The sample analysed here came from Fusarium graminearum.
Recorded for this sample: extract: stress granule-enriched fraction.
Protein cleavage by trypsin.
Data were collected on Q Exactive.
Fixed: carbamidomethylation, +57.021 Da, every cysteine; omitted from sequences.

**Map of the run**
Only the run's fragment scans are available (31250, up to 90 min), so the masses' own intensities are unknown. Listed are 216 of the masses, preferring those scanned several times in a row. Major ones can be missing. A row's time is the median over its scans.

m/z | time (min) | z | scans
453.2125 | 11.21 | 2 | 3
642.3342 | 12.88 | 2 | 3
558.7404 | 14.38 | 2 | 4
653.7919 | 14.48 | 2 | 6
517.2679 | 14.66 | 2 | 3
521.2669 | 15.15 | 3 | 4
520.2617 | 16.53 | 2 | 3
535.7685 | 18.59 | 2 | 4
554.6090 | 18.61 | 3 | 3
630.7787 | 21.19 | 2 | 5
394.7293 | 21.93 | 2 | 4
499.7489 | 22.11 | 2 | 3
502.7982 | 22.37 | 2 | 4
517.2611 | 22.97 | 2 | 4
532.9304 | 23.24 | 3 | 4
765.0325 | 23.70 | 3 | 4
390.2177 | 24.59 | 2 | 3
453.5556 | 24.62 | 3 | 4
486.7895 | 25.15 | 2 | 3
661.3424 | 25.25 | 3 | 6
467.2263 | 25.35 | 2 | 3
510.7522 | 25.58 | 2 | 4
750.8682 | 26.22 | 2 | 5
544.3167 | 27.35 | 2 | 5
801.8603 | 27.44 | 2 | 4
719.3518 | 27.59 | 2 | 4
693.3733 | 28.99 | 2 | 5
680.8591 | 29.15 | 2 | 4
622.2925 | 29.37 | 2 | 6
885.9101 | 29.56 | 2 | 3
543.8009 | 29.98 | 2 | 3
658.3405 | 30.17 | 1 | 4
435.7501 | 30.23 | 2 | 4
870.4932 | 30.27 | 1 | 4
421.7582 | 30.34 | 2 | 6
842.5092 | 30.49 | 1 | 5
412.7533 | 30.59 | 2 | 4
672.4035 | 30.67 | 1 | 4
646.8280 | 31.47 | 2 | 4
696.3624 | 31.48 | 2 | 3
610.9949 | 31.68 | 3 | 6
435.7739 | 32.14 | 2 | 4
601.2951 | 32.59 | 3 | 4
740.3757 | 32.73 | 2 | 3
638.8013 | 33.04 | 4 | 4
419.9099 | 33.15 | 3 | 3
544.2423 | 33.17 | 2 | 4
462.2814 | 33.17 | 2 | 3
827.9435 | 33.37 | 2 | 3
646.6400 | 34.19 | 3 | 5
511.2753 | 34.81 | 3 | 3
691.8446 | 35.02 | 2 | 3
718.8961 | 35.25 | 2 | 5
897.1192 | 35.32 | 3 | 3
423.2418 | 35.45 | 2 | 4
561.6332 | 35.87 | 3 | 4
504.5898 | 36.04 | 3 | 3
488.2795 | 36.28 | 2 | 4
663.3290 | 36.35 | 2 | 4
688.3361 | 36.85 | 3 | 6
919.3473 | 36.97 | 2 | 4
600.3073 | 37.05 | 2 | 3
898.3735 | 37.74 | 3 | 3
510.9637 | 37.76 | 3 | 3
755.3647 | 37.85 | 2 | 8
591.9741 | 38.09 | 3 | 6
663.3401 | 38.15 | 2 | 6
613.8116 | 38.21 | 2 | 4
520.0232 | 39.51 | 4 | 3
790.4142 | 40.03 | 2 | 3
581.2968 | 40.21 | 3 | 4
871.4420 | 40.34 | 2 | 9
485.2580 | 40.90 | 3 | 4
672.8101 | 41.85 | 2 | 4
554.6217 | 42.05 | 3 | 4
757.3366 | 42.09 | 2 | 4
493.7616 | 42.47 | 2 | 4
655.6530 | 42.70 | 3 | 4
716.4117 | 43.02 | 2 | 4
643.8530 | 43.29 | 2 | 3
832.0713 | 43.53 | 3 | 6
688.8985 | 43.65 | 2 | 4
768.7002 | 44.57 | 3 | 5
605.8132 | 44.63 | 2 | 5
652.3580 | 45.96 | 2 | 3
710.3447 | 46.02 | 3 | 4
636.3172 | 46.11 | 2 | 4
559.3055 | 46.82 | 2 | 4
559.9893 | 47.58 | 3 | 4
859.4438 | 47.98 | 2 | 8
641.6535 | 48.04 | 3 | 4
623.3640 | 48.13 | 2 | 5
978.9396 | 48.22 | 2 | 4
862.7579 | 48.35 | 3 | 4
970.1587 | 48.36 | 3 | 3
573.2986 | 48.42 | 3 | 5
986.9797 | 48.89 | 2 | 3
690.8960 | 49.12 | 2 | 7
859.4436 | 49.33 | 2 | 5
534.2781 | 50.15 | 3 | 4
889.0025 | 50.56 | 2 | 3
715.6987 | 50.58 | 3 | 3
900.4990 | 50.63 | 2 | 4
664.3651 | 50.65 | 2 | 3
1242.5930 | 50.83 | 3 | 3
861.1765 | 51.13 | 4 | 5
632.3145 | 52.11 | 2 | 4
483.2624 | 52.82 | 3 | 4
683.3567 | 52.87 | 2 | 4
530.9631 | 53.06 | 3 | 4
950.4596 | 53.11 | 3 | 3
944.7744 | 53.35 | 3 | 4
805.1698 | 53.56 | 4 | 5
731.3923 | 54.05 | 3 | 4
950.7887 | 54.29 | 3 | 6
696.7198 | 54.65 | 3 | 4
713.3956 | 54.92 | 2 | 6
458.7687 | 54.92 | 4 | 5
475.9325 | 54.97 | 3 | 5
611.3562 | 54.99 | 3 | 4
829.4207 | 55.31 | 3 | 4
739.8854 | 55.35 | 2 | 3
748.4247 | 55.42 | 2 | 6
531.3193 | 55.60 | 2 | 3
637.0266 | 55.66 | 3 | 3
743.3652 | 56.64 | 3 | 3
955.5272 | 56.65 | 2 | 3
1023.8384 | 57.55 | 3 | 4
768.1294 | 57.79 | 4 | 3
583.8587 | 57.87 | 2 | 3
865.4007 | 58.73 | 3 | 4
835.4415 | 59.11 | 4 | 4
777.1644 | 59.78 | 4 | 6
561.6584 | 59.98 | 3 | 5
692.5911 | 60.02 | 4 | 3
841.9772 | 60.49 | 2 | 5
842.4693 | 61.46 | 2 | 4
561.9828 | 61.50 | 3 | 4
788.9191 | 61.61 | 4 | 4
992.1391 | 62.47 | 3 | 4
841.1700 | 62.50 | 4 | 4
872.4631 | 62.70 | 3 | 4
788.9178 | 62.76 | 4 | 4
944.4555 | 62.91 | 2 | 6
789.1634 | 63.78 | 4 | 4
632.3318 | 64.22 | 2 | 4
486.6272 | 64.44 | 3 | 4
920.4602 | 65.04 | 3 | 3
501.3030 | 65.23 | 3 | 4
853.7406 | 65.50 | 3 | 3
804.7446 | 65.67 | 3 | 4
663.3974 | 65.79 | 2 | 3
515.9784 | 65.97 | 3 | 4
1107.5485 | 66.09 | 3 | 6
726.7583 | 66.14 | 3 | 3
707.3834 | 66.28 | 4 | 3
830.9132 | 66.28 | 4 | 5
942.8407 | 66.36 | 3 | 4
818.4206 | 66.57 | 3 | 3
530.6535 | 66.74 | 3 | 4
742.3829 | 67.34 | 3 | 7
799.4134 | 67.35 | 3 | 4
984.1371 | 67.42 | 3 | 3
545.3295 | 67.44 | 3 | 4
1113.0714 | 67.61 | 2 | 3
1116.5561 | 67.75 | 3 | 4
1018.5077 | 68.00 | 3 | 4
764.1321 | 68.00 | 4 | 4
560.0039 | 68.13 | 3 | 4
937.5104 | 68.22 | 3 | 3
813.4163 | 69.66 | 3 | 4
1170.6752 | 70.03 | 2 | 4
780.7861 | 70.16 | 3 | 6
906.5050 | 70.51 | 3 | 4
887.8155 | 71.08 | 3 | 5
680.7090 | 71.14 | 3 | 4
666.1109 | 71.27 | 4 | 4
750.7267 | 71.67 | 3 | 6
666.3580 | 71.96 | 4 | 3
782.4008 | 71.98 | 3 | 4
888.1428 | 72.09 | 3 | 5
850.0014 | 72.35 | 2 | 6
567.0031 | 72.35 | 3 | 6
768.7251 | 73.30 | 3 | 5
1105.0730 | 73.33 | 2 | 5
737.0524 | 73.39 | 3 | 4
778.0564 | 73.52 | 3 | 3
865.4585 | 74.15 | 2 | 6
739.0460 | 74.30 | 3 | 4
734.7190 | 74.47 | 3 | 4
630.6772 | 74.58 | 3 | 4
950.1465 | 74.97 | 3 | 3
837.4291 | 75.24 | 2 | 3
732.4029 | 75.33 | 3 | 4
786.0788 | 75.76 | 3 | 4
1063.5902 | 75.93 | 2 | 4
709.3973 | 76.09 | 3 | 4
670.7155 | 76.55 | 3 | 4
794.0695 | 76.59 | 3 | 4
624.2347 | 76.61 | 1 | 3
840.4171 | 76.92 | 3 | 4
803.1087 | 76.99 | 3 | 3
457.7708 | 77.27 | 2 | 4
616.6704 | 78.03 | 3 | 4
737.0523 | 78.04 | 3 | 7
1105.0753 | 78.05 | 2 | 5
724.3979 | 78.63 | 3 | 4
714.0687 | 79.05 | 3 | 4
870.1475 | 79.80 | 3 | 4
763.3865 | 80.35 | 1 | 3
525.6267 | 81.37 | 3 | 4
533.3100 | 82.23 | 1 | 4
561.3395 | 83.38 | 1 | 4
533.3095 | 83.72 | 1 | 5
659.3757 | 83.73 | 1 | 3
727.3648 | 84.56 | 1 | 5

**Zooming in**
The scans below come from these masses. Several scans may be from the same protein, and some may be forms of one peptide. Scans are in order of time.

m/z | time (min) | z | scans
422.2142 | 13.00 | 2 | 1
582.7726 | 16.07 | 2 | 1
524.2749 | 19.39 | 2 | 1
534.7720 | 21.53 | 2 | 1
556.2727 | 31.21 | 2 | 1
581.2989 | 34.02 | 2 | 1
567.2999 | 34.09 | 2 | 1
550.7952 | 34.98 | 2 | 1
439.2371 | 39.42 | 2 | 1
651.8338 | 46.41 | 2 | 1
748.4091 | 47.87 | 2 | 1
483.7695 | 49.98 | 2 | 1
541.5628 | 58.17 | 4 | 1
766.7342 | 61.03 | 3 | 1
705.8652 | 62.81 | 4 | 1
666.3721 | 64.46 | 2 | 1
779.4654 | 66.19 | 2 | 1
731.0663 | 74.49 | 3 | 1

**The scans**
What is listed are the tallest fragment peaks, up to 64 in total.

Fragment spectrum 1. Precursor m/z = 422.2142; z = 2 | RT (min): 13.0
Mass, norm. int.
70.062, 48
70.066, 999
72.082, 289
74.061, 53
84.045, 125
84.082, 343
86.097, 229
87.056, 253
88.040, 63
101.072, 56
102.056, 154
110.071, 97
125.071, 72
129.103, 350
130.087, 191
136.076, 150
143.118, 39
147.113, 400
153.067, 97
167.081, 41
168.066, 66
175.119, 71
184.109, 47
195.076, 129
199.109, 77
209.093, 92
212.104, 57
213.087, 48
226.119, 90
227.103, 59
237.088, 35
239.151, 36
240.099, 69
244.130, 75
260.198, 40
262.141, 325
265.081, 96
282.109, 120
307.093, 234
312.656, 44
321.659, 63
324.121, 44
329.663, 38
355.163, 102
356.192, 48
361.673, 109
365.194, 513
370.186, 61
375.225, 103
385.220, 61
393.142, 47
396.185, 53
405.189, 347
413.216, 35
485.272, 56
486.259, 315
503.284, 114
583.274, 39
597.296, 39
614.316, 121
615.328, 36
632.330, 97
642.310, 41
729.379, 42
Peaks accounted for: 147.113 [y1] | 262.141 [y2] | 375.225 [y3] | 503.284 [y4] | 632.330 [y5] | 729.379 [y6] | 365.194 [y6^2+] | 212.104 [b2] | 129.103 [y1-H2O] | 130.087 [y1-NH3] | 244.130 [y2-H2O] | 485.272 [y4-H2O] | 486.259 [y4-NH3] | 614.316 [y5-H2O] | 356.192 [y6-H2O^2+] | 195.076 [b2-NH3] | 324.121 [b3-NH3] | 87.056 [a1] | 184.109 [a2] | 199.109 [internal PE-CO] | 209.093 [internal PE-H2O] | 227.103 [internal PE] | 355.163 [internal PEQ] | 583.274 [internal PEQLD] | 70.066 [imm P] | 84.045 [imm E-H2O] | 84.082 [imm K-NH3] | 86.097 [imm L/I] | 88.040 [imm D] | 101.072 [imm Q] | 102.056 [imm E]
Proposed sequence: NPEQLDK - 99%
From: 5-methyltetrahydropteroyltriglutamate--homocysteine S-methyltransferase (FG10825.1, I1S241, Gibberella zeae)

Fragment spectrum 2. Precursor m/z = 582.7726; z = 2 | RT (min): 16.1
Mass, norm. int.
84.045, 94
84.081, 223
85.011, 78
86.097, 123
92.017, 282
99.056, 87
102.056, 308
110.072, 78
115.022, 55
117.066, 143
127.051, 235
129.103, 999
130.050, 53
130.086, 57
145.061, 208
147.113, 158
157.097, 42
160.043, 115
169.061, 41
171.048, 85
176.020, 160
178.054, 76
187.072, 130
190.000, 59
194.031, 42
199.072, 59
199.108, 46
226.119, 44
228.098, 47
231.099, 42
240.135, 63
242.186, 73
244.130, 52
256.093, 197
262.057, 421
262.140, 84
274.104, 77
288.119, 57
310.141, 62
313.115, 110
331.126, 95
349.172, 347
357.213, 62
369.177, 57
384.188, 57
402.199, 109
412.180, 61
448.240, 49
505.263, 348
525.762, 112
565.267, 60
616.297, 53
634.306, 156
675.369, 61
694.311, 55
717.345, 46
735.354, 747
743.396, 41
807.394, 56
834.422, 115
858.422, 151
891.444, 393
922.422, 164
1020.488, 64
Peaks accounted for: 147.113 [y1] | 262.140 [y2] | 349.172 [y3] | 448.240 [y4] | 505.263 [y5] | 634.306 [y6] | 735.354 [y7] | 834.422 [y8] | 891.444 [y9] | 1020.488 [y10] | 145.061 [b2] | 274.104 [b3] | 331.126 [b4] | 129.103 [y1-H2O] | 130.086 [y1-NH3] | 244.130 [y2-H2O] | 616.297 [y6-H2O] | 717.345 [y7-H2O] | 127.051 [b2-H2O] | 256.093 [b3-H2O] | 313.115 [b4-H2O] | 412.180 [b5-H2O] | 117.066 [a2] | 157.097 [internal GV] | 169.061 [internal EG-H2O] | 187.072 [internal EG] | 231.099 [internal TE] | 288.119 [internal TEG] | 84.045 [imm E-H2O] | 84.081 [imm K-NH3] | 102.056 [imm E]
Proposed sequence: GSEGVTEGVSDK - 99%
From: Ste24 endopeptidase (FUG_LOCUS18520, A0A4E9E589, Gibberella zeae)

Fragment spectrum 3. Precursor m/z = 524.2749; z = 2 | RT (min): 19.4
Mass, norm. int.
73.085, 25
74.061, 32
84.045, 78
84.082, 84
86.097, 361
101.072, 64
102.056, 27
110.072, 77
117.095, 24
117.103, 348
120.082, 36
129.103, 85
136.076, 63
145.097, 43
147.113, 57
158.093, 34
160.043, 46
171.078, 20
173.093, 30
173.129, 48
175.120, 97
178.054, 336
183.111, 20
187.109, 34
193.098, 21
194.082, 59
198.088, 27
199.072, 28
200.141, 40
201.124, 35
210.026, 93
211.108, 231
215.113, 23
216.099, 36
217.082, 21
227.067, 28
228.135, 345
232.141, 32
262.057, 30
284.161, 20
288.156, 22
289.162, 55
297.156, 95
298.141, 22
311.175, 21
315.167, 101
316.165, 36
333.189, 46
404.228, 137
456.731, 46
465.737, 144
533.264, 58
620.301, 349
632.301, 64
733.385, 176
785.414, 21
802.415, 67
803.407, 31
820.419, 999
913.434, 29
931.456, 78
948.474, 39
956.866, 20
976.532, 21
Peaks accounted for: 175.120 [y1] | 232.141 [y2] | 333.189 [y3] | 404.228 [y4] | 533.264 [y5] | 620.301 [y6] | 733.385 [y7] | 820.419 [y8] | 948.474 [y9] | 228.135 [b2] | 315.167 [b3] | 158.093 [y1-NH3] | 215.113 [y2-NH3] | 316.165 [y3-NH3] | 802.415 [y8-H2O] | 931.456 [y9-NH3] | 465.737 [y9-H2O^2+] | 211.108 [b2-NH3] | 297.156 [b3-H2O] | 298.141 [b3-NH3] | 200.141 [a2] | 145.097 [internal AT-CO] | 173.093 [internal AT] | 173.129 [internal SL-CO] | 183.111 [internal SL-H2O] | 198.088 [internal QS-H2O] | 199.072 [internal SE-H2O] | 201.124 [internal SL] | 216.099 [internal QS] | 217.082 [internal SE] | 288.156 [internal SLS] | 74.061 [imm T] | 84.045 [imm E-H2O] | 86.097 [imm L/I] | 101.072 [imm Q] | 102.056 [imm E]
Proposed sequence: VQSLSEATGR - 99%
From: Cysteine synthase 2 (FUG_LOCUS257999, A0A2H3GDX0, Gibberella zeae)

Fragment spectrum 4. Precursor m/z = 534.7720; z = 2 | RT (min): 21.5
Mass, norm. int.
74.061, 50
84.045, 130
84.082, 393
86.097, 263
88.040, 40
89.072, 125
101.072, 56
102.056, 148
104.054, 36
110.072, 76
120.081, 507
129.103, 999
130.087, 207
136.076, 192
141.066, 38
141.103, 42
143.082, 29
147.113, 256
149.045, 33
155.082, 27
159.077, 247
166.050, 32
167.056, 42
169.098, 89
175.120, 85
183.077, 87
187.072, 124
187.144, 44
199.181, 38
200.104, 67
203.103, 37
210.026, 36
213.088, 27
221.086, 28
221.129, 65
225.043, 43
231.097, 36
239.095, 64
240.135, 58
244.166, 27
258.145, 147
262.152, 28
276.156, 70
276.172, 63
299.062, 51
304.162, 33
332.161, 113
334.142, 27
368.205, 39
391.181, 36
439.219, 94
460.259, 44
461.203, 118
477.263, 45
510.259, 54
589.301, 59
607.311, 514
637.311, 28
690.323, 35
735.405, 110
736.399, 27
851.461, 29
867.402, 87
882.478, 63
Peaks accounted for: 147.113 [y1] | 276.156 [y2] | 439.219 [y3] | 510.259 [y4] | 607.311 [y5] | 304.162 [y5^2+] | 735.405 [y6] | 368.205 [y6^2+] | 882.478 [y7] | 477.263 [y8^2+] | 187.072 [b2] | 334.142 [b3] | 129.103 [y1-H2O] | 130.087 [y1-NH3] | 258.145 [y2-H2O] | 589.301 [y5-H2O] | 88.040 [a1] | 159.077 [a2] | 141.103 [internal PA-CO] | 169.098 [internal PA] | 276.172 [internal FK] | 332.161 [internal PAY] | 460.259 [internal KPAY] | 461.203 [internal PAYE] | 84.045 [imm E-H2O] | 84.082 [imm K-NH3] | 102.056 [imm E] | 120.081 [imm F] | 136.076 [imm Y]
Proposed sequence: DAFKPAYEK - 99%
From: 5-methyltetrahydropteroyltriglutamate--homocysteine S-methyltransferase (FG10825.1, I1S241, Gibberella zeae)

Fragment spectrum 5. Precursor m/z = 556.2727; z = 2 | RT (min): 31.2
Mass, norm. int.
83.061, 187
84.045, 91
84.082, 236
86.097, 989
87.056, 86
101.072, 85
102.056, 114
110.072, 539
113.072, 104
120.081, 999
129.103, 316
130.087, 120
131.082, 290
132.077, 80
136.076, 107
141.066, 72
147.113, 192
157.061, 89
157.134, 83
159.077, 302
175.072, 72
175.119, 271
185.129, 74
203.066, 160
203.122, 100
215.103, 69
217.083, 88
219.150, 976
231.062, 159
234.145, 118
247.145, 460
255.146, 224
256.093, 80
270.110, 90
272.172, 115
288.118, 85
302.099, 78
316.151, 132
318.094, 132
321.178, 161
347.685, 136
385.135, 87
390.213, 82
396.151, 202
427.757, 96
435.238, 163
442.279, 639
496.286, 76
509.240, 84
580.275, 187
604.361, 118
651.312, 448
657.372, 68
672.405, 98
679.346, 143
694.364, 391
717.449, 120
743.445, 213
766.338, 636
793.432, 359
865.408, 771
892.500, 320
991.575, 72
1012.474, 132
Peaks accounted for: 175.119 [y1] | 272.172 [y2] | 435.238 [y3] | 651.312 [y5] | 766.338 [y6] | 865.408 [y7] | 1012.474 [y8] | 247.145 [b2] | 255.146 [y2-NH3] | 219.150 [a2] | 84.045 [imm E-H2O] | 102.056 [imm E] | 120.081 [imm F] | 136.076 [imm Y]
Proposed sequence: VFVDSEYPR - 99%
From: 5-methyltetrahydropteroyltriglutamate--homocysteine S-methyltransferase (FG10825.1, I1S241, Gibberella zeae)

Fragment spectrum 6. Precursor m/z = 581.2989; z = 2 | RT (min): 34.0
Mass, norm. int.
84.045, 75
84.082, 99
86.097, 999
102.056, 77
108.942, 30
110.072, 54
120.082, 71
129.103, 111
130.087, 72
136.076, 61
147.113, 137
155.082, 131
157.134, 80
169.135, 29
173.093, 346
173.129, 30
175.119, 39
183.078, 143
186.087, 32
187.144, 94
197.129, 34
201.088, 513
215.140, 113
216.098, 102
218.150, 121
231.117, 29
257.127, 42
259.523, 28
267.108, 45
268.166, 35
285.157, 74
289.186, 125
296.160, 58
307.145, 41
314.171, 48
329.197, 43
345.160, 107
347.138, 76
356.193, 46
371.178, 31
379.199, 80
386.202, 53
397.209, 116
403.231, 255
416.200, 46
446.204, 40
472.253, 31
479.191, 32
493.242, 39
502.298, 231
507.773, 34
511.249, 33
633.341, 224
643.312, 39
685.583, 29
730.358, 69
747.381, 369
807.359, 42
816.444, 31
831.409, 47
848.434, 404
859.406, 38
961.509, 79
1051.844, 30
Peaks accounted for: 147.113 [y1] | 218.150 [y2] | 289.186 [y3] | 403.231 [y4] | 502.298 [y5] | 633.341 [y6] | 747.381 [y7] | 848.434 [y8] | 961.509 [y9] | 201.088 [b2] | 314.171 [b3] | 129.103 [y1-H2O] | 130.087 [y1-NH3] | 386.202 [y4-NH3] | 730.358 [y7-NH3] | 831.409 [y8-NH3] | 416.200 [y8-NH3^2+] | 472.253 [y9-H2O^2+] | 507.773 [y10-H2O^2+] | 183.078 [b2-H2O] | 296.160 [b3-H2O] | 397.209 [b4-H2O] | 511.249 [b5-H2O] | 102.056 [a1] | 173.093 [a2] | 186.087 [internal NA] | 187.144 [internal LT-CO] | 197.129 [internal LT-H2O] | 215.140 [internal LT] | 216.098 [internal TN] | 231.117 [internal MV] | 257.127 [internal NAA] | 285.157 [internal VNA] | 345.160 [internal NMV] | 347.138 [internal TNM] | 356.193 [internal VNAA] | 446.204 [internal TNMV] | 84.045 [imm E-H2O] | 84.082 [imm K-NH3] | 86.097 [imm L/I]
Proposed sequence: EALTNMVNAAK - 99%
From: 5-methyltetrahydropteroyltriglutamate--homocysteine S-methyltransferase (FG10825.1, I1S241, Gibberella zeae)

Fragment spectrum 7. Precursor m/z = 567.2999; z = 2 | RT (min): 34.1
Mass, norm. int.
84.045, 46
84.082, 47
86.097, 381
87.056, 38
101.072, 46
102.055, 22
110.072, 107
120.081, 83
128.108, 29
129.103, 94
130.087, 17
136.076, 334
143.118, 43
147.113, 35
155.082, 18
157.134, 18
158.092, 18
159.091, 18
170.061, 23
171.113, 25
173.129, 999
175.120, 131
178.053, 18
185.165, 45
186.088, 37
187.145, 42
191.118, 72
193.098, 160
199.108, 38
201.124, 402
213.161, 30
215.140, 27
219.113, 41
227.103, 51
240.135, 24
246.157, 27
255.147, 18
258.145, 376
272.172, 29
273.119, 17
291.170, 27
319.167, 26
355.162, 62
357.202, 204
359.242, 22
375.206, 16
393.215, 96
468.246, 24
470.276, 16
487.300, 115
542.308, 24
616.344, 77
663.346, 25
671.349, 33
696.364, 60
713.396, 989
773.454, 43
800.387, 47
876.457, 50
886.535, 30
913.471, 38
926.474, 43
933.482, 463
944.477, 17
Peaks accounted for: 175.120 [y1] | 246.157 [y2] | 359.242 [y3] | 487.300 [y4] | 616.344 [y5] | 713.396 [y6] | 357.202 [y6^2+] | 876.457 [y7] | 933.482 [y8] | 201.124 [b2] | 258.145 [b3] | 158.092 [y1-NH3] | 470.276 [y4-NH3] | 696.364 [y6-NH3] | 240.135 [b3-H2O] | 173.129 [a2] | 143.118 [internal LG-CO] | 171.113 [internal LG] | 199.108 [internal PE-CO] | 227.103 [internal PE] | 355.162 [internal PEQ] | 468.246 [internal PEQL] | 84.045 [imm E-H2O] | 86.097 [imm L/I] | 101.072 [imm Q] | 102.055 [imm E] | 136.076 [imm Y]
Proposed sequence: SLGYPEQLAR - 99%
From: Ste24 endopeptidase (FUG_LOCUS18520, A0A4E9E589, Gibberella zeae)
Apparently also in the isolation window: AFLEENGVPR (2+), giving 219.113 [b2] | 272.172 [y2] | 542.308 [y5] | 671.349 [y6] | 800.387 [y7] | 913.471 [y8]

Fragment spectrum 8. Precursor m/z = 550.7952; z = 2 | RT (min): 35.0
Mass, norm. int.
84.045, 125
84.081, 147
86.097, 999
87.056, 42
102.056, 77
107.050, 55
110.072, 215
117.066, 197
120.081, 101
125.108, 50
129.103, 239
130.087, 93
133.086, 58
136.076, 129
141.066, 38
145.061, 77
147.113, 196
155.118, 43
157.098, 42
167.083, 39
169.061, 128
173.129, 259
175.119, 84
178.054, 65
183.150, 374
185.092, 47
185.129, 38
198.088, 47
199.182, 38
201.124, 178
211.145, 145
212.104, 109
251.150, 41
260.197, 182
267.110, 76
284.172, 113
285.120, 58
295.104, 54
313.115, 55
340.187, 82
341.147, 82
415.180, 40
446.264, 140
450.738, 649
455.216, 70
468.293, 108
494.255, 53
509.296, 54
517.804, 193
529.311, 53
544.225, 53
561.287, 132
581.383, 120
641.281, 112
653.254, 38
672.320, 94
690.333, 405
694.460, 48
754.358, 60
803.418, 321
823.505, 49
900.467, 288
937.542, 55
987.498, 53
Peaks accounted for: 147.113 [y1] | 260.197 [y2] | 446.264 [y4] | 561.287 [y5] | 690.333 [y6] | 803.418 [y7] | 900.467 [y8] | 450.738 [y8^2+] | 987.498 [y9] | 494.255 [y9^2+] | 201.124 [b2] | 129.103 [y1-H2O] | 130.087 [y1-NH3] | 672.320 [y6-H2O] | 173.129 [a2] | 157.098 [internal SP-CO] | 167.083 [internal SP-H2O] | 183.150 [internal PL-CO] | 185.092 [internal SP] | 211.145 [internal PL] | 340.187 [internal PLE] | 415.180 [internal LEDG] | 455.216 [internal PLED] | 641.281 [internal PLEDGE] | 84.045 [imm E-H2O] | 84.081 [imm K-NH3] | 86.097 [imm L/I] | 102.056 [imm E]
Proposed sequence: LSPLEDGELK - 99%
From: Ste24 endopeptidase (FUG_LOCUS18520, A0A4E9E589, Gibberella zeae)

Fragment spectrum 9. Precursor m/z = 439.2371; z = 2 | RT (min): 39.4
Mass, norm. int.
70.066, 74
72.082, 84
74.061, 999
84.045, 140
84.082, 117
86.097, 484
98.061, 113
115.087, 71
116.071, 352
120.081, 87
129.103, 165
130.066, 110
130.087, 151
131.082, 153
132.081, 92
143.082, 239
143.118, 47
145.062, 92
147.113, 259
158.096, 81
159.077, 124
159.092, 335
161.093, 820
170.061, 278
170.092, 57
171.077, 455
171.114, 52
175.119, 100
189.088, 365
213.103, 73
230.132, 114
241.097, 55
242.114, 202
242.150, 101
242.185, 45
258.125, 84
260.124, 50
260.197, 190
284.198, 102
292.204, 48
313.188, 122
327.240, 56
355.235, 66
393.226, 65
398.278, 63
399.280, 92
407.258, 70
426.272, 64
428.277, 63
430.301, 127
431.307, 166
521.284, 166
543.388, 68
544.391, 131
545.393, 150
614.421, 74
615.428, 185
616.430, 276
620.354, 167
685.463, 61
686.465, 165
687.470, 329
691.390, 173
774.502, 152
Peaks accounted for: 175.119 [y1] | 393.226 [y3] | 521.284 [y4] | 620.354 [y5] | 691.390 [y6] | 258.125 [b2] | 230.132 [a2] | 72.082 [imm V] | 84.045 [imm Q-NH3] | 120.081 [imm F] | 159.092 [imm W]
Proposed sequence: WAVQAFR - 90%
From: 5-methyltetrahydropteroyltriglutamate--homocysteine S-methyltransferase (FG10825.1, I1S241, Gibberella zeae)

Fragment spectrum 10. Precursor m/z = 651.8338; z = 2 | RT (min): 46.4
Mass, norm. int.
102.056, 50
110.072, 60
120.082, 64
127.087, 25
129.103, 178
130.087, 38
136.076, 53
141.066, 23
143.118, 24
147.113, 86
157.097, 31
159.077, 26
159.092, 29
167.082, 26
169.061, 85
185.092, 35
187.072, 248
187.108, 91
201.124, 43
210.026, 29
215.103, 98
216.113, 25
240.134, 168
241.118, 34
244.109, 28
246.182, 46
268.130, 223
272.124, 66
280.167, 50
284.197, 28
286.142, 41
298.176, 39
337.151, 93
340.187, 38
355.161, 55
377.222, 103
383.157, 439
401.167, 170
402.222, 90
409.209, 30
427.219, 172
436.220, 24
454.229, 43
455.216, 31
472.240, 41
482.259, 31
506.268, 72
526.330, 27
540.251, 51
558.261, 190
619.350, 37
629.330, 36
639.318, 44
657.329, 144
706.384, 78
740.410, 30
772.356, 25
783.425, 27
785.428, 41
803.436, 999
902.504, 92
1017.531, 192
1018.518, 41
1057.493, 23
Peaks accounted for: 147.113 [y1] | 246.182 [y2] | 377.222 [y3] | 506.268 [y4] | 619.350 [y5] | 706.384 [y6] | 803.436 [y7] | 402.222 [y7^2+] | 902.504 [y8] | 1017.531 [y9] | 187.072 [b2] | 286.142 [b3] | 401.167 [b4] | 1057.493 [b10] | 129.103 [y1-H2O] | 130.087 [y1-NH3] | 785.428 [y7-H2O] | 169.061 [b2-H2O] | 268.130 [b3-H2O] | 383.157 [b4-H2O] | 102.056 [a1] | 159.077 [a2] | 157.097 [internal GV] | 167.082 [internal PS-H2O] | 185.092 [internal PS] | 187.108 [internal VD-CO] | 201.124 [internal SL] | 215.103 [internal VD] | 272.124 [internal GVD] | 280.167 [internal PSL-H2O] | 298.176 [internal PSL] | 427.219 [internal PSLE] | 558.261 [internal PSLEM] | 657.329 [internal PSLEMV]
Proposed sequence: EGVDVPSLEMVK - 99%
From: 5-methyltetrahydropteroyltriglutamate--homocysteine S-methyltransferase (FG10825.1, I1S241, Gibberella zeae)

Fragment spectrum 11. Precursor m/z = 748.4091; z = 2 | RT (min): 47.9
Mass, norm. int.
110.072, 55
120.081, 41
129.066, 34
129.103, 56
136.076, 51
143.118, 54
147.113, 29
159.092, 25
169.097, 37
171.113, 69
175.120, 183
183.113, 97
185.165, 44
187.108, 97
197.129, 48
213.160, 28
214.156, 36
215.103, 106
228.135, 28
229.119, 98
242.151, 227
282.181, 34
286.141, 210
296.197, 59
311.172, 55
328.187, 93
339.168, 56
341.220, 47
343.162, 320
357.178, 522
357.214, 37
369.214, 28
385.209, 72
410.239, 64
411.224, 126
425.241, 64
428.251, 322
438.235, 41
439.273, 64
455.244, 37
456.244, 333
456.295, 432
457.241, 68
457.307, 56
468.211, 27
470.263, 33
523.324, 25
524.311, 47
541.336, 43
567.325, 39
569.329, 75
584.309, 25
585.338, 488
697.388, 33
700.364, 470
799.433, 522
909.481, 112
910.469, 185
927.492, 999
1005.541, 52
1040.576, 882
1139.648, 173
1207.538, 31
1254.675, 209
Peaks accounted for: 175.120 [y1] | 456.295 [y4] | 585.338 [y5] | 700.364 [y6] | 799.433 [y7] | 927.492 [y8] | 1040.576 [y9] | 1139.648 [y10] | 1254.675 [y11] | 129.066 [b2] | 242.151 [b3] | 357.178 [b4] | 456.244 [b5] | 569.329 [b6] | 697.388 [b7] | 567.325 [y5-H2O] | 909.481 [y8-H2O] | 910.469 [y8-NH3] | 455.244 [y8-H2O^2+] | 339.168 [b4-H2O] | 438.235 [b5-H2O] | 214.156 [a3] | 428.251 [a5] | 541.336 [a6] | 143.118 [internal GI-CO] | 169.097 [internal PA] | 171.113 [internal GI] | 185.165 [internal VI-CO] | 187.108 [internal DV-CO] | 213.160 [internal VI] | 215.103 [internal DV] | 228.135 [internal QV] | 229.119 [internal ID] | 282.181 [internal PAL] | 286.141 [internal GID] | 328.187 [internal IDV] | 341.220 [internal VIQ] | 343.162 [internal QVD] | 385.209 [internal GIDV] | 411.224 [internal EPAL]
Proposed sequence: AGIDVIQVDEPALR - 99%
From: 5-methyltetrahydropteroyltriglutamate--homocysteine S-methyltransferase (FG10825.1, I1S241, Gibberella zeae)

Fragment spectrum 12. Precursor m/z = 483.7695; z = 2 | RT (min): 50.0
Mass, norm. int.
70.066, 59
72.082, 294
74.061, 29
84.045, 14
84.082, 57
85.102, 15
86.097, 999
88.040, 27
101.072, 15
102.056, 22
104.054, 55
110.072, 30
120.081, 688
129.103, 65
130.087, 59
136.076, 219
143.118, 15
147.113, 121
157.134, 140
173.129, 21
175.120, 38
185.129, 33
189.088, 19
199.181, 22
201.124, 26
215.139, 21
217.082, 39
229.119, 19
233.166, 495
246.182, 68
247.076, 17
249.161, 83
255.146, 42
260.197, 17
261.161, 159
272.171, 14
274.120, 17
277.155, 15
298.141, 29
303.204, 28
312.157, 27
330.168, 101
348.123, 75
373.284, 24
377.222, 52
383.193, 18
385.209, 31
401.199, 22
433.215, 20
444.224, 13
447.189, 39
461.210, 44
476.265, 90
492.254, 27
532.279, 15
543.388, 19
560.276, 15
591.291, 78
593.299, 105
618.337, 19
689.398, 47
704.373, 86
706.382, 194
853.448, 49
Peaks accounted for: 147.113 [y1] | 246.182 [y2] | 377.222 [y3] | 492.254 [y4] | 593.299 [y5] | 706.382 [y6] | 853.448 [y7] | 261.161 [b2] | 129.103 [y1-H2O] | 130.087 [y1-NH3] | 233.166 [a2] | 189.088 [internal TD-CO] | 215.139 [internal IT] | 217.082 [internal TD] | 247.076 [internal DM] | 312.157 [internal ITD-H2O] | 330.168 [internal ITD] | 348.123 [internal TDM] | 447.189 [internal TDMV] | 461.210 [internal ITDM] | 72.082 [imm V] | 74.061 [imm T] | 84.082 [imm K-NH3] | 86.097 [imm L/I] | 88.040 [imm D] | 104.054 [imm M] | 120.081 [imm F]
Proposed sequence: LFITDMVK - 99%
From: Ste24 endopeptidase (FUG_LOCUS18520, A0A4E9E589, Gibberella zeae)

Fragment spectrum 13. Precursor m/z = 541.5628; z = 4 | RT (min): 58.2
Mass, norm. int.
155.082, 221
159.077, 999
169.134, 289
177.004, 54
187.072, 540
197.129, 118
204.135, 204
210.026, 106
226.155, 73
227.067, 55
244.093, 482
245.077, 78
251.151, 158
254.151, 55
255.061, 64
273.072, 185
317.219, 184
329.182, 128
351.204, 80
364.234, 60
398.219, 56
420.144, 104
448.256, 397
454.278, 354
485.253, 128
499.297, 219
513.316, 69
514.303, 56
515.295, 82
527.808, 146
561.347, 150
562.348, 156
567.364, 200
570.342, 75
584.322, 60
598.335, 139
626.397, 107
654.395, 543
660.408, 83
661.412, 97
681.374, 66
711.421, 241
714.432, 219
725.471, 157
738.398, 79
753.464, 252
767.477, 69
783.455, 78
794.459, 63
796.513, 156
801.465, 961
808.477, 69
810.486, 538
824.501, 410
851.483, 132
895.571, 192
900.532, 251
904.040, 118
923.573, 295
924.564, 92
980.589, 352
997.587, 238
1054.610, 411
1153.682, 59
Peaks accounted for: 204.135 [y2] | 317.219 [y3] | 454.278 [y4] | 567.364 [y5] | 714.432 [y6] | 801.465 [y7] | 900.532 [y8] | 997.587 [y9] | 499.297 [y9^2+] | 1054.610 [y10] | 527.808 [y10^2+] | 1153.682 [y11] | 904.040 [y17^2+] | 187.072 [b2] | 244.093 [b3] | 783.455 [y7-H2O] | 159.077 [a2] | 155.082 [internal GP] | 169.134 [internal PV-CO] | 197.129 [internal PV] | 251.151 [internal LH] | 254.151 [internal VGP] | 329.182 [internal AGIS] | 364.234 [internal LHL] | 398.219 [internal FLH] | 485.253 [internal SFLH] | 681.374 [internal PVSFLH]
Proposed sequence: DAGISTRPVLVGPVSFLHLGK - 99%
From: 5-methyltetrahydropteroyltriglutamate--homocysteine S-methyltransferase (FG10825.1, I1S241, Gibberella zeae)

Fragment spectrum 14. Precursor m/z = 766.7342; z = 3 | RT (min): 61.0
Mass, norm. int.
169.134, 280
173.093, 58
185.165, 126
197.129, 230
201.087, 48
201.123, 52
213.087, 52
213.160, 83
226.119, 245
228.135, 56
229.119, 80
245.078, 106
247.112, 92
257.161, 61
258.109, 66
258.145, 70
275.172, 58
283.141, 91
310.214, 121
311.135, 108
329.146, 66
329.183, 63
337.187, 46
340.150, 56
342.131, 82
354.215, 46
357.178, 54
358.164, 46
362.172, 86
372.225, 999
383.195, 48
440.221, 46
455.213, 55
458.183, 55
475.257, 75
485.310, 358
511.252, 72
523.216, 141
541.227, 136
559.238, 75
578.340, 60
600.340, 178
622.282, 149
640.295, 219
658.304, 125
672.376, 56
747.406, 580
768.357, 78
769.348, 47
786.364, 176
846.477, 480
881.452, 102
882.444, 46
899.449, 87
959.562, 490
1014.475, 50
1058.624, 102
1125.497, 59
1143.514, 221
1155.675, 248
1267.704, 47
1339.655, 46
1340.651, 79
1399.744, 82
Peaks accounted for: 275.172 [y2] | 372.225 [y3] | 485.310 [y4] | 600.340 [y5] | 747.406 [y6] | 846.477 [y7] | 959.562 [y8] | 1058.624 [y9] | 1155.675 [y10] | 578.340 [y10^2+] | 1399.744 [y12] | 201.087 [b2] | 258.109 [b3] | 329.146 [b4] | 458.183 [b5] | 559.238 [b6] | 658.304 [b7] | 786.364 [b8] | 899.449 [b9] | 1014.475 [b10] | 1143.514 [b11] | 1339.655 [b13] | 257.161 [y2-H2O] | 258.145 [y2-NH3] | 354.215 [y3-H2O] | 1267.704 [y11-NH3] | 311.135 [b4-H2O] | 541.227 [b6-H2O] | 640.295 [b7-H2O] | 768.357 [b8-H2O] | 769.348 [b8-NH3] | 1125.497 [b11-H2O] | 173.093 [a2] | 169.134 [internal PV-CO] | 185.165 [internal VL-CO] | 197.129 [internal PV] | 201.123 [internal TV] | 213.160 [internal VL] | 226.119 [internal PQ] | 228.135 [internal VQ] | 229.119 [internal ID] | 245.078 [internal DE] | 310.214 [internal PVL] | 329.183 [internal TVQ] | 340.150 [internal IDE-H2O] | 342.131 [internal DEP] | 357.178 [internal QID] | 358.164 [internal IDE] | 362.172 [internal VFD] | 455.213 [internal IDEP] | 475.257 [internal LVFD]
Proposed sequence: EAGAETVQIDEPVLVFDLPQK - 99%
From: 5-methyltetrahydropteroyltriglutamate--homocysteine S-methyltransferase (FG10825.1, I1S241, Gibberella zeae)

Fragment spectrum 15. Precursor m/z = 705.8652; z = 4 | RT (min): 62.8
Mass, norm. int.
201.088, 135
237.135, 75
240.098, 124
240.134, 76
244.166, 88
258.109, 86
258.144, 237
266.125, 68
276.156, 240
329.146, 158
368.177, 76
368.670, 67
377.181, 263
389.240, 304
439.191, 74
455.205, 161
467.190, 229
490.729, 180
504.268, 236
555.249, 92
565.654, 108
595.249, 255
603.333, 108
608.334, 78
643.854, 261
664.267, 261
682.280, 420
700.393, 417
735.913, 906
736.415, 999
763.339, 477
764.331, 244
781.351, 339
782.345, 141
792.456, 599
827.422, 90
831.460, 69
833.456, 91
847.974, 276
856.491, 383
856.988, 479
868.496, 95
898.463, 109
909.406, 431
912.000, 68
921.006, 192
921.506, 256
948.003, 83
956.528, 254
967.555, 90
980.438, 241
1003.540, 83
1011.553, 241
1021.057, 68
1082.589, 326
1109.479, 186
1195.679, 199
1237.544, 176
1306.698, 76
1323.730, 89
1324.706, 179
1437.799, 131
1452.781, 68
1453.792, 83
Peaks accounted for: 276.156 [y2] | 389.240 [y3] | 504.268 [y4] | 603.333 [y5] | 608.334 [y10^2+] | 643.854 [y11^2+] | 700.393 [y12^2+] | 735.913 [y13^2+] | 792.456 [y14^2+] | 856.491 [y15^2+] | 921.006 [y16^2+] | 956.528 [y17^2+] | 467.190 [b4] | 595.249 [b5] | 682.280 [b6] | 781.351 [b7] | 909.406 [b8] | 455.205 [b8^2+] | 980.438 [b9] | 490.729 [b9^2+] | 1109.479 [b10] | 555.249 [b10^2+] | 1237.544 [b11] | 258.144 [y2-H2O] | 1453.792 [y13-NH3] | 847.974 [y15-NH3^2+] | 912.000 [y16-H2O^2+] | 948.003 [y17-NH3^2+] | 1011.553 [y18-H2O^2+] | 664.267 [b6-H2O] | 763.339 [b7-H2O] | 764.331 [b7-NH3] | 439.191 [a4] | 201.088 [internal AE] | 237.135 [internal VH] | 240.098 [internal EQ-H2O] | 258.109 [internal EQ] | 266.125 [internal HQ] | 329.146 [internal QAE] | 736.415 [y13^2+ isotope] | 856.988 [y15^2+ isotope] | 921.506 [y16^2+ isotope]
Proposed sequence: DDVHQSVQAEQLALALRDEVVDLEK - 99%
From: 5-methyltetrahydropteroyltriglutamate--homocysteine S-methyltransferase (FG10825.1, I1S241, Gibberella zeae)

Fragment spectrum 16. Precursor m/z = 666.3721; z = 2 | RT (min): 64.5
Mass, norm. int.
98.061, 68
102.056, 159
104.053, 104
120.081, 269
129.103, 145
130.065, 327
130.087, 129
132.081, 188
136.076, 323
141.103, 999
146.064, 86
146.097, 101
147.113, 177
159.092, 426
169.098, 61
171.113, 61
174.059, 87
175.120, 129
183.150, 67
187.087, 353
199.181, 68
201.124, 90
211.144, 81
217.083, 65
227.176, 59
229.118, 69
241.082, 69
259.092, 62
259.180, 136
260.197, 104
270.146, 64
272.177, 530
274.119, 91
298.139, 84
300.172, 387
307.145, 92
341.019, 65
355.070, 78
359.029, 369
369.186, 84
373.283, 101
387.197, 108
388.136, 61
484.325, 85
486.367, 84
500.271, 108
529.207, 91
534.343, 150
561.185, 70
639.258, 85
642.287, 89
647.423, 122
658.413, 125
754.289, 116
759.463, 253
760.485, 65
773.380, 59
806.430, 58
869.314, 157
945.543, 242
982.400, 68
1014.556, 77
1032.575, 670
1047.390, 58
Peaks accounted for: 147.113 [y1] | 260.197 [y2] | 373.283 [y3] | 486.367 [y4] | 658.413 [y6] | 759.463 [y7] | 945.543 [y8] | 1032.575 [y9] | 300.172 [b2] | 129.103 [y1-H2O] | 130.087 [y1-NH3] | 1014.556 [y9-H2O] | 272.177 [a2] | 159.092 [imm W]
Proposed sequence: LWSWTGDLLLK - 99%
From: Ste24 endopeptidase (FUG_LOCUS18520, A0A4E9E589, Gibberella zeae)

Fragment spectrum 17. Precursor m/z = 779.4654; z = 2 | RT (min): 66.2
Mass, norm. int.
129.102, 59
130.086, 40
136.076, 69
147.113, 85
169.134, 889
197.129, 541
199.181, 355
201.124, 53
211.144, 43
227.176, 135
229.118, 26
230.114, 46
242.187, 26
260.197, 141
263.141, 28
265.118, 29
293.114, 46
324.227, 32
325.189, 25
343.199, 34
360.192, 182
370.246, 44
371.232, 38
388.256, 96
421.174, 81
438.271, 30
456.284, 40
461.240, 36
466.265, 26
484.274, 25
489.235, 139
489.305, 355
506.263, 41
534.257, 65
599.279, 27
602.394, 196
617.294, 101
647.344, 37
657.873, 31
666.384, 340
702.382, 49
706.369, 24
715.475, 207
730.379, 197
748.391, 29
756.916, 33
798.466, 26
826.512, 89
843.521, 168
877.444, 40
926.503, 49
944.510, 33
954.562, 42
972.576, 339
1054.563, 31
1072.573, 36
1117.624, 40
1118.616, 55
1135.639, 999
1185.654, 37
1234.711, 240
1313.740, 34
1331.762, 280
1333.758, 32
Peaks accounted for: 147.113 [y1] | 260.197 [y2] | 388.256 [y3] | 489.305 [y4] | 602.394 [y5] | 715.475 [y6] | 972.576 [y8] | 1135.639 [y9] | 1234.711 [y10] | 1331.762 [y11] | 666.384 [y11^2+] | 227.176 [b2] | 324.227 [b3] | 129.102 [y1-H2O] | 130.086 [y1-NH3] | 242.187 [y2-H2O] | 370.246 [y3-H2O] | 371.232 [y3-NH3] | 826.512 [y7-NH3] | 954.562 [y8-H2O] | 1117.624 [y9-H2O] | 1118.616 [y9-NH3] | 1313.740 [y11-H2O] | 657.873 [y11-NH3^2+] | 199.181 [a2] | 169.134 [internal PV-CO] | 197.129 [internal PV] | 211.144 [internal LP] | 230.114 [internal TQ] | 263.141 [internal VY] | 265.118 [internal YE-CO] | 293.114 [internal YE] | 325.189 [internal LTQ-H2O] | 343.199 [internal LTQ] | 360.192 [internal PVY] | 421.174 [internal YEQ] | 456.284 [internal QLLT] | 484.274 [internal EQLL] | 489.235 [internal PVYE] | 534.257 [internal YEQL] | 617.294 [internal PVYEQ] | 730.379 [internal PVYEQL] | 136.076 [imm Y]
Proposed sequence: LLPVYEQLLTQLK - 99%
From: 5-methyltetrahydropteroyltriglutamate--homocysteine S-methyltransferase (FG10825.1, I1S241, Gibberella zeae)

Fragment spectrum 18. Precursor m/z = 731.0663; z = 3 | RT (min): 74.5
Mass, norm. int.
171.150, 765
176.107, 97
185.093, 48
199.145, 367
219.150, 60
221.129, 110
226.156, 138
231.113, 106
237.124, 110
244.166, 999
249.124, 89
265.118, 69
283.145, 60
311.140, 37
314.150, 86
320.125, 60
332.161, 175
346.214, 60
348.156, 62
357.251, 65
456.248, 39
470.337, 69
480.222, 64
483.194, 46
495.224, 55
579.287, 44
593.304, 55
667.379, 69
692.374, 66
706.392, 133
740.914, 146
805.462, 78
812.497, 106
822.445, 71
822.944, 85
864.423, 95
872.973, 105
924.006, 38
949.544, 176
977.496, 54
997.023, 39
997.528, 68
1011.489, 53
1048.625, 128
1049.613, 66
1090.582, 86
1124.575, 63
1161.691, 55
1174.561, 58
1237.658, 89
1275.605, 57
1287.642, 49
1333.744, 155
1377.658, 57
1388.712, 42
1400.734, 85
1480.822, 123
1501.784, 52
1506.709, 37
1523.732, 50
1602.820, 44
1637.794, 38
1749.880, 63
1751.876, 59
Peaks accounted for: 244.166 [y2] | 357.251 [y3] | 470.337 [y4] | 812.497 [y7] | 949.544 [y8] | 1048.625 [y9] | 1161.691 [y10] | 1333.744 [y12] | 667.379 [y12^2+] | 1480.822 [y13] | 740.914 [y13^2+] | 822.445 [y14^2+] | 872.973 [y15^2+] | 997.023 [y17^2+] | 199.145 [b2] | 346.214 [b3] | 226.156 [y2-H2O] | 171.150 [a2] | 221.129 [internal FT-CO] | 231.113 [internal FT-H2O] | 237.124 [internal TY-CO] | 249.124 [internal FT] | 265.118 [internal TY] | 283.145 [internal YF-CO] | 311.140 [internal YF] | 320.125 [internal FGD] | 456.248 [internal NLDL] | 480.222 [internal HNLD] | 822.944 [y14^2+ isotope] | 997.528 [y17^2+ isotope]
Proposed sequence: VVFTTYFGDIVHNLDLLPK - 99%
From: 5-methyltetrahydropteroyltriglutamate--homocysteine S-methyltransferase (FG10825.1, I1S241, Gibberella zeae)

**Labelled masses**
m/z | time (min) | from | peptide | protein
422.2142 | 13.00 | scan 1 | NPEQLDK | 5-methyltetrahydropteroyltriglutamate--homocysteine S-methyltransferase (I1S241)
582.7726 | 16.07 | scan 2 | GSEGVTEGVSDK | Ste24 endopeptidase (A0A4E9E589)
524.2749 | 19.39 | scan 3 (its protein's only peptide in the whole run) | VQSLSEATGR | Cysteine synthase 2 (A0A2H3GDX0) (rests on one peptide)
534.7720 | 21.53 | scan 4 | DAFKPAYEK | 5-methyltetrahydropteroyltriglutamate--homocysteine S-methyltransferase (I1S241)
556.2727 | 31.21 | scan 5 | VFVDSEYPR | 5-methyltetrahydropteroyltriglutamate--homocysteine S-methyltransferase (I1S241)
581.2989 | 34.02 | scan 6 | EALTNMVNAAK | 5-methyltetrahydropteroyltriglutamate--homocysteine S-methyltransferase (I1S241)
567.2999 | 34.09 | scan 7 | SLGYPEQLAR | Ste24 endopeptidase (A0A4E9E589)
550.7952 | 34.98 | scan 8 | LSPLEDGELK | Ste24 endopeptidase (A0A4E9E589)
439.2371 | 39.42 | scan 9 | WAVQAFR | 5-methyltetrahydropteroyltriglutamate--homocysteine S-methyltransferase (I1S241)
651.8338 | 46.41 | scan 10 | EGVDVPSLEMVK | 5-methyltetrahydropteroyltriglutamate--homocysteine S-methyltransferase (I1S241)
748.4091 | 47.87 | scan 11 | AGIDVIQVDEPALR | 5-methyltetrahydropteroyltriglutamate--homocysteine S-methyltransferase (I1S241)
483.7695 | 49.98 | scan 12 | LFITDMVK | Ste24 endopeptidase (A0A4E9E589)
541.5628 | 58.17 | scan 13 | DAGISTRPVLVGPVSFLHLGK | 5-methyltetrahydropteroyltriglutamate--homocysteine S-methyltransferase (I1S241)
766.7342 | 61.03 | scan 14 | EAGAETVQIDEPVLVFDLPQK | 5-methyltetrahydropteroyltriglutamate--homocysteine S-methyltransferase (I1S241)
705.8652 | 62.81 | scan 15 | DDVHQSVQAEQLALALRDEVVDLEK | 5-methyltetrahydropteroyltriglutamate--homocysteine S-methyltransferase (I1S241)
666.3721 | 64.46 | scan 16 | LWSWTGDLLLK | Ste24 endopeptidase (A0A4E9E589)
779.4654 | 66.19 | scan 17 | LLPVYEQLLTQLK | 5-methyltetrahydropteroyltriglutamate--homocysteine S-methyltransferase (I1S241)
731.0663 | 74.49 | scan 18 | VVFTTYFGDIVHNLDLLPK | 5-methyltetrahydropteroyltriglutamate--homocysteine S-methyltransferase (I1S241)

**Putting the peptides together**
- Scans 1, 4, 5, 6, 9, 10, 11, 13, 14, 15, 17 and 18: 12 peptides of 5-methyltetrahydropteroyltriglutamate--homocysteine S-methyltransferase (FG10825.1, I1S241, Gibberella zeae). These scans cover residues 104-115, 151-171, 187-220, 223-231, 242-260, 272-278, 575-613, 630-636, 686-694 and 748-758 of its 766 residues.
- Scans 2, 7, 8, 12 and 16: 5 peptides of Ste24 endopeptidase (FUG_LOCUS18520, A0A4E9E589, Gibberella zeae). These scans cover residues 531-541, 593-600, 657-666, 817-826 and 866-877 of its 895 residues.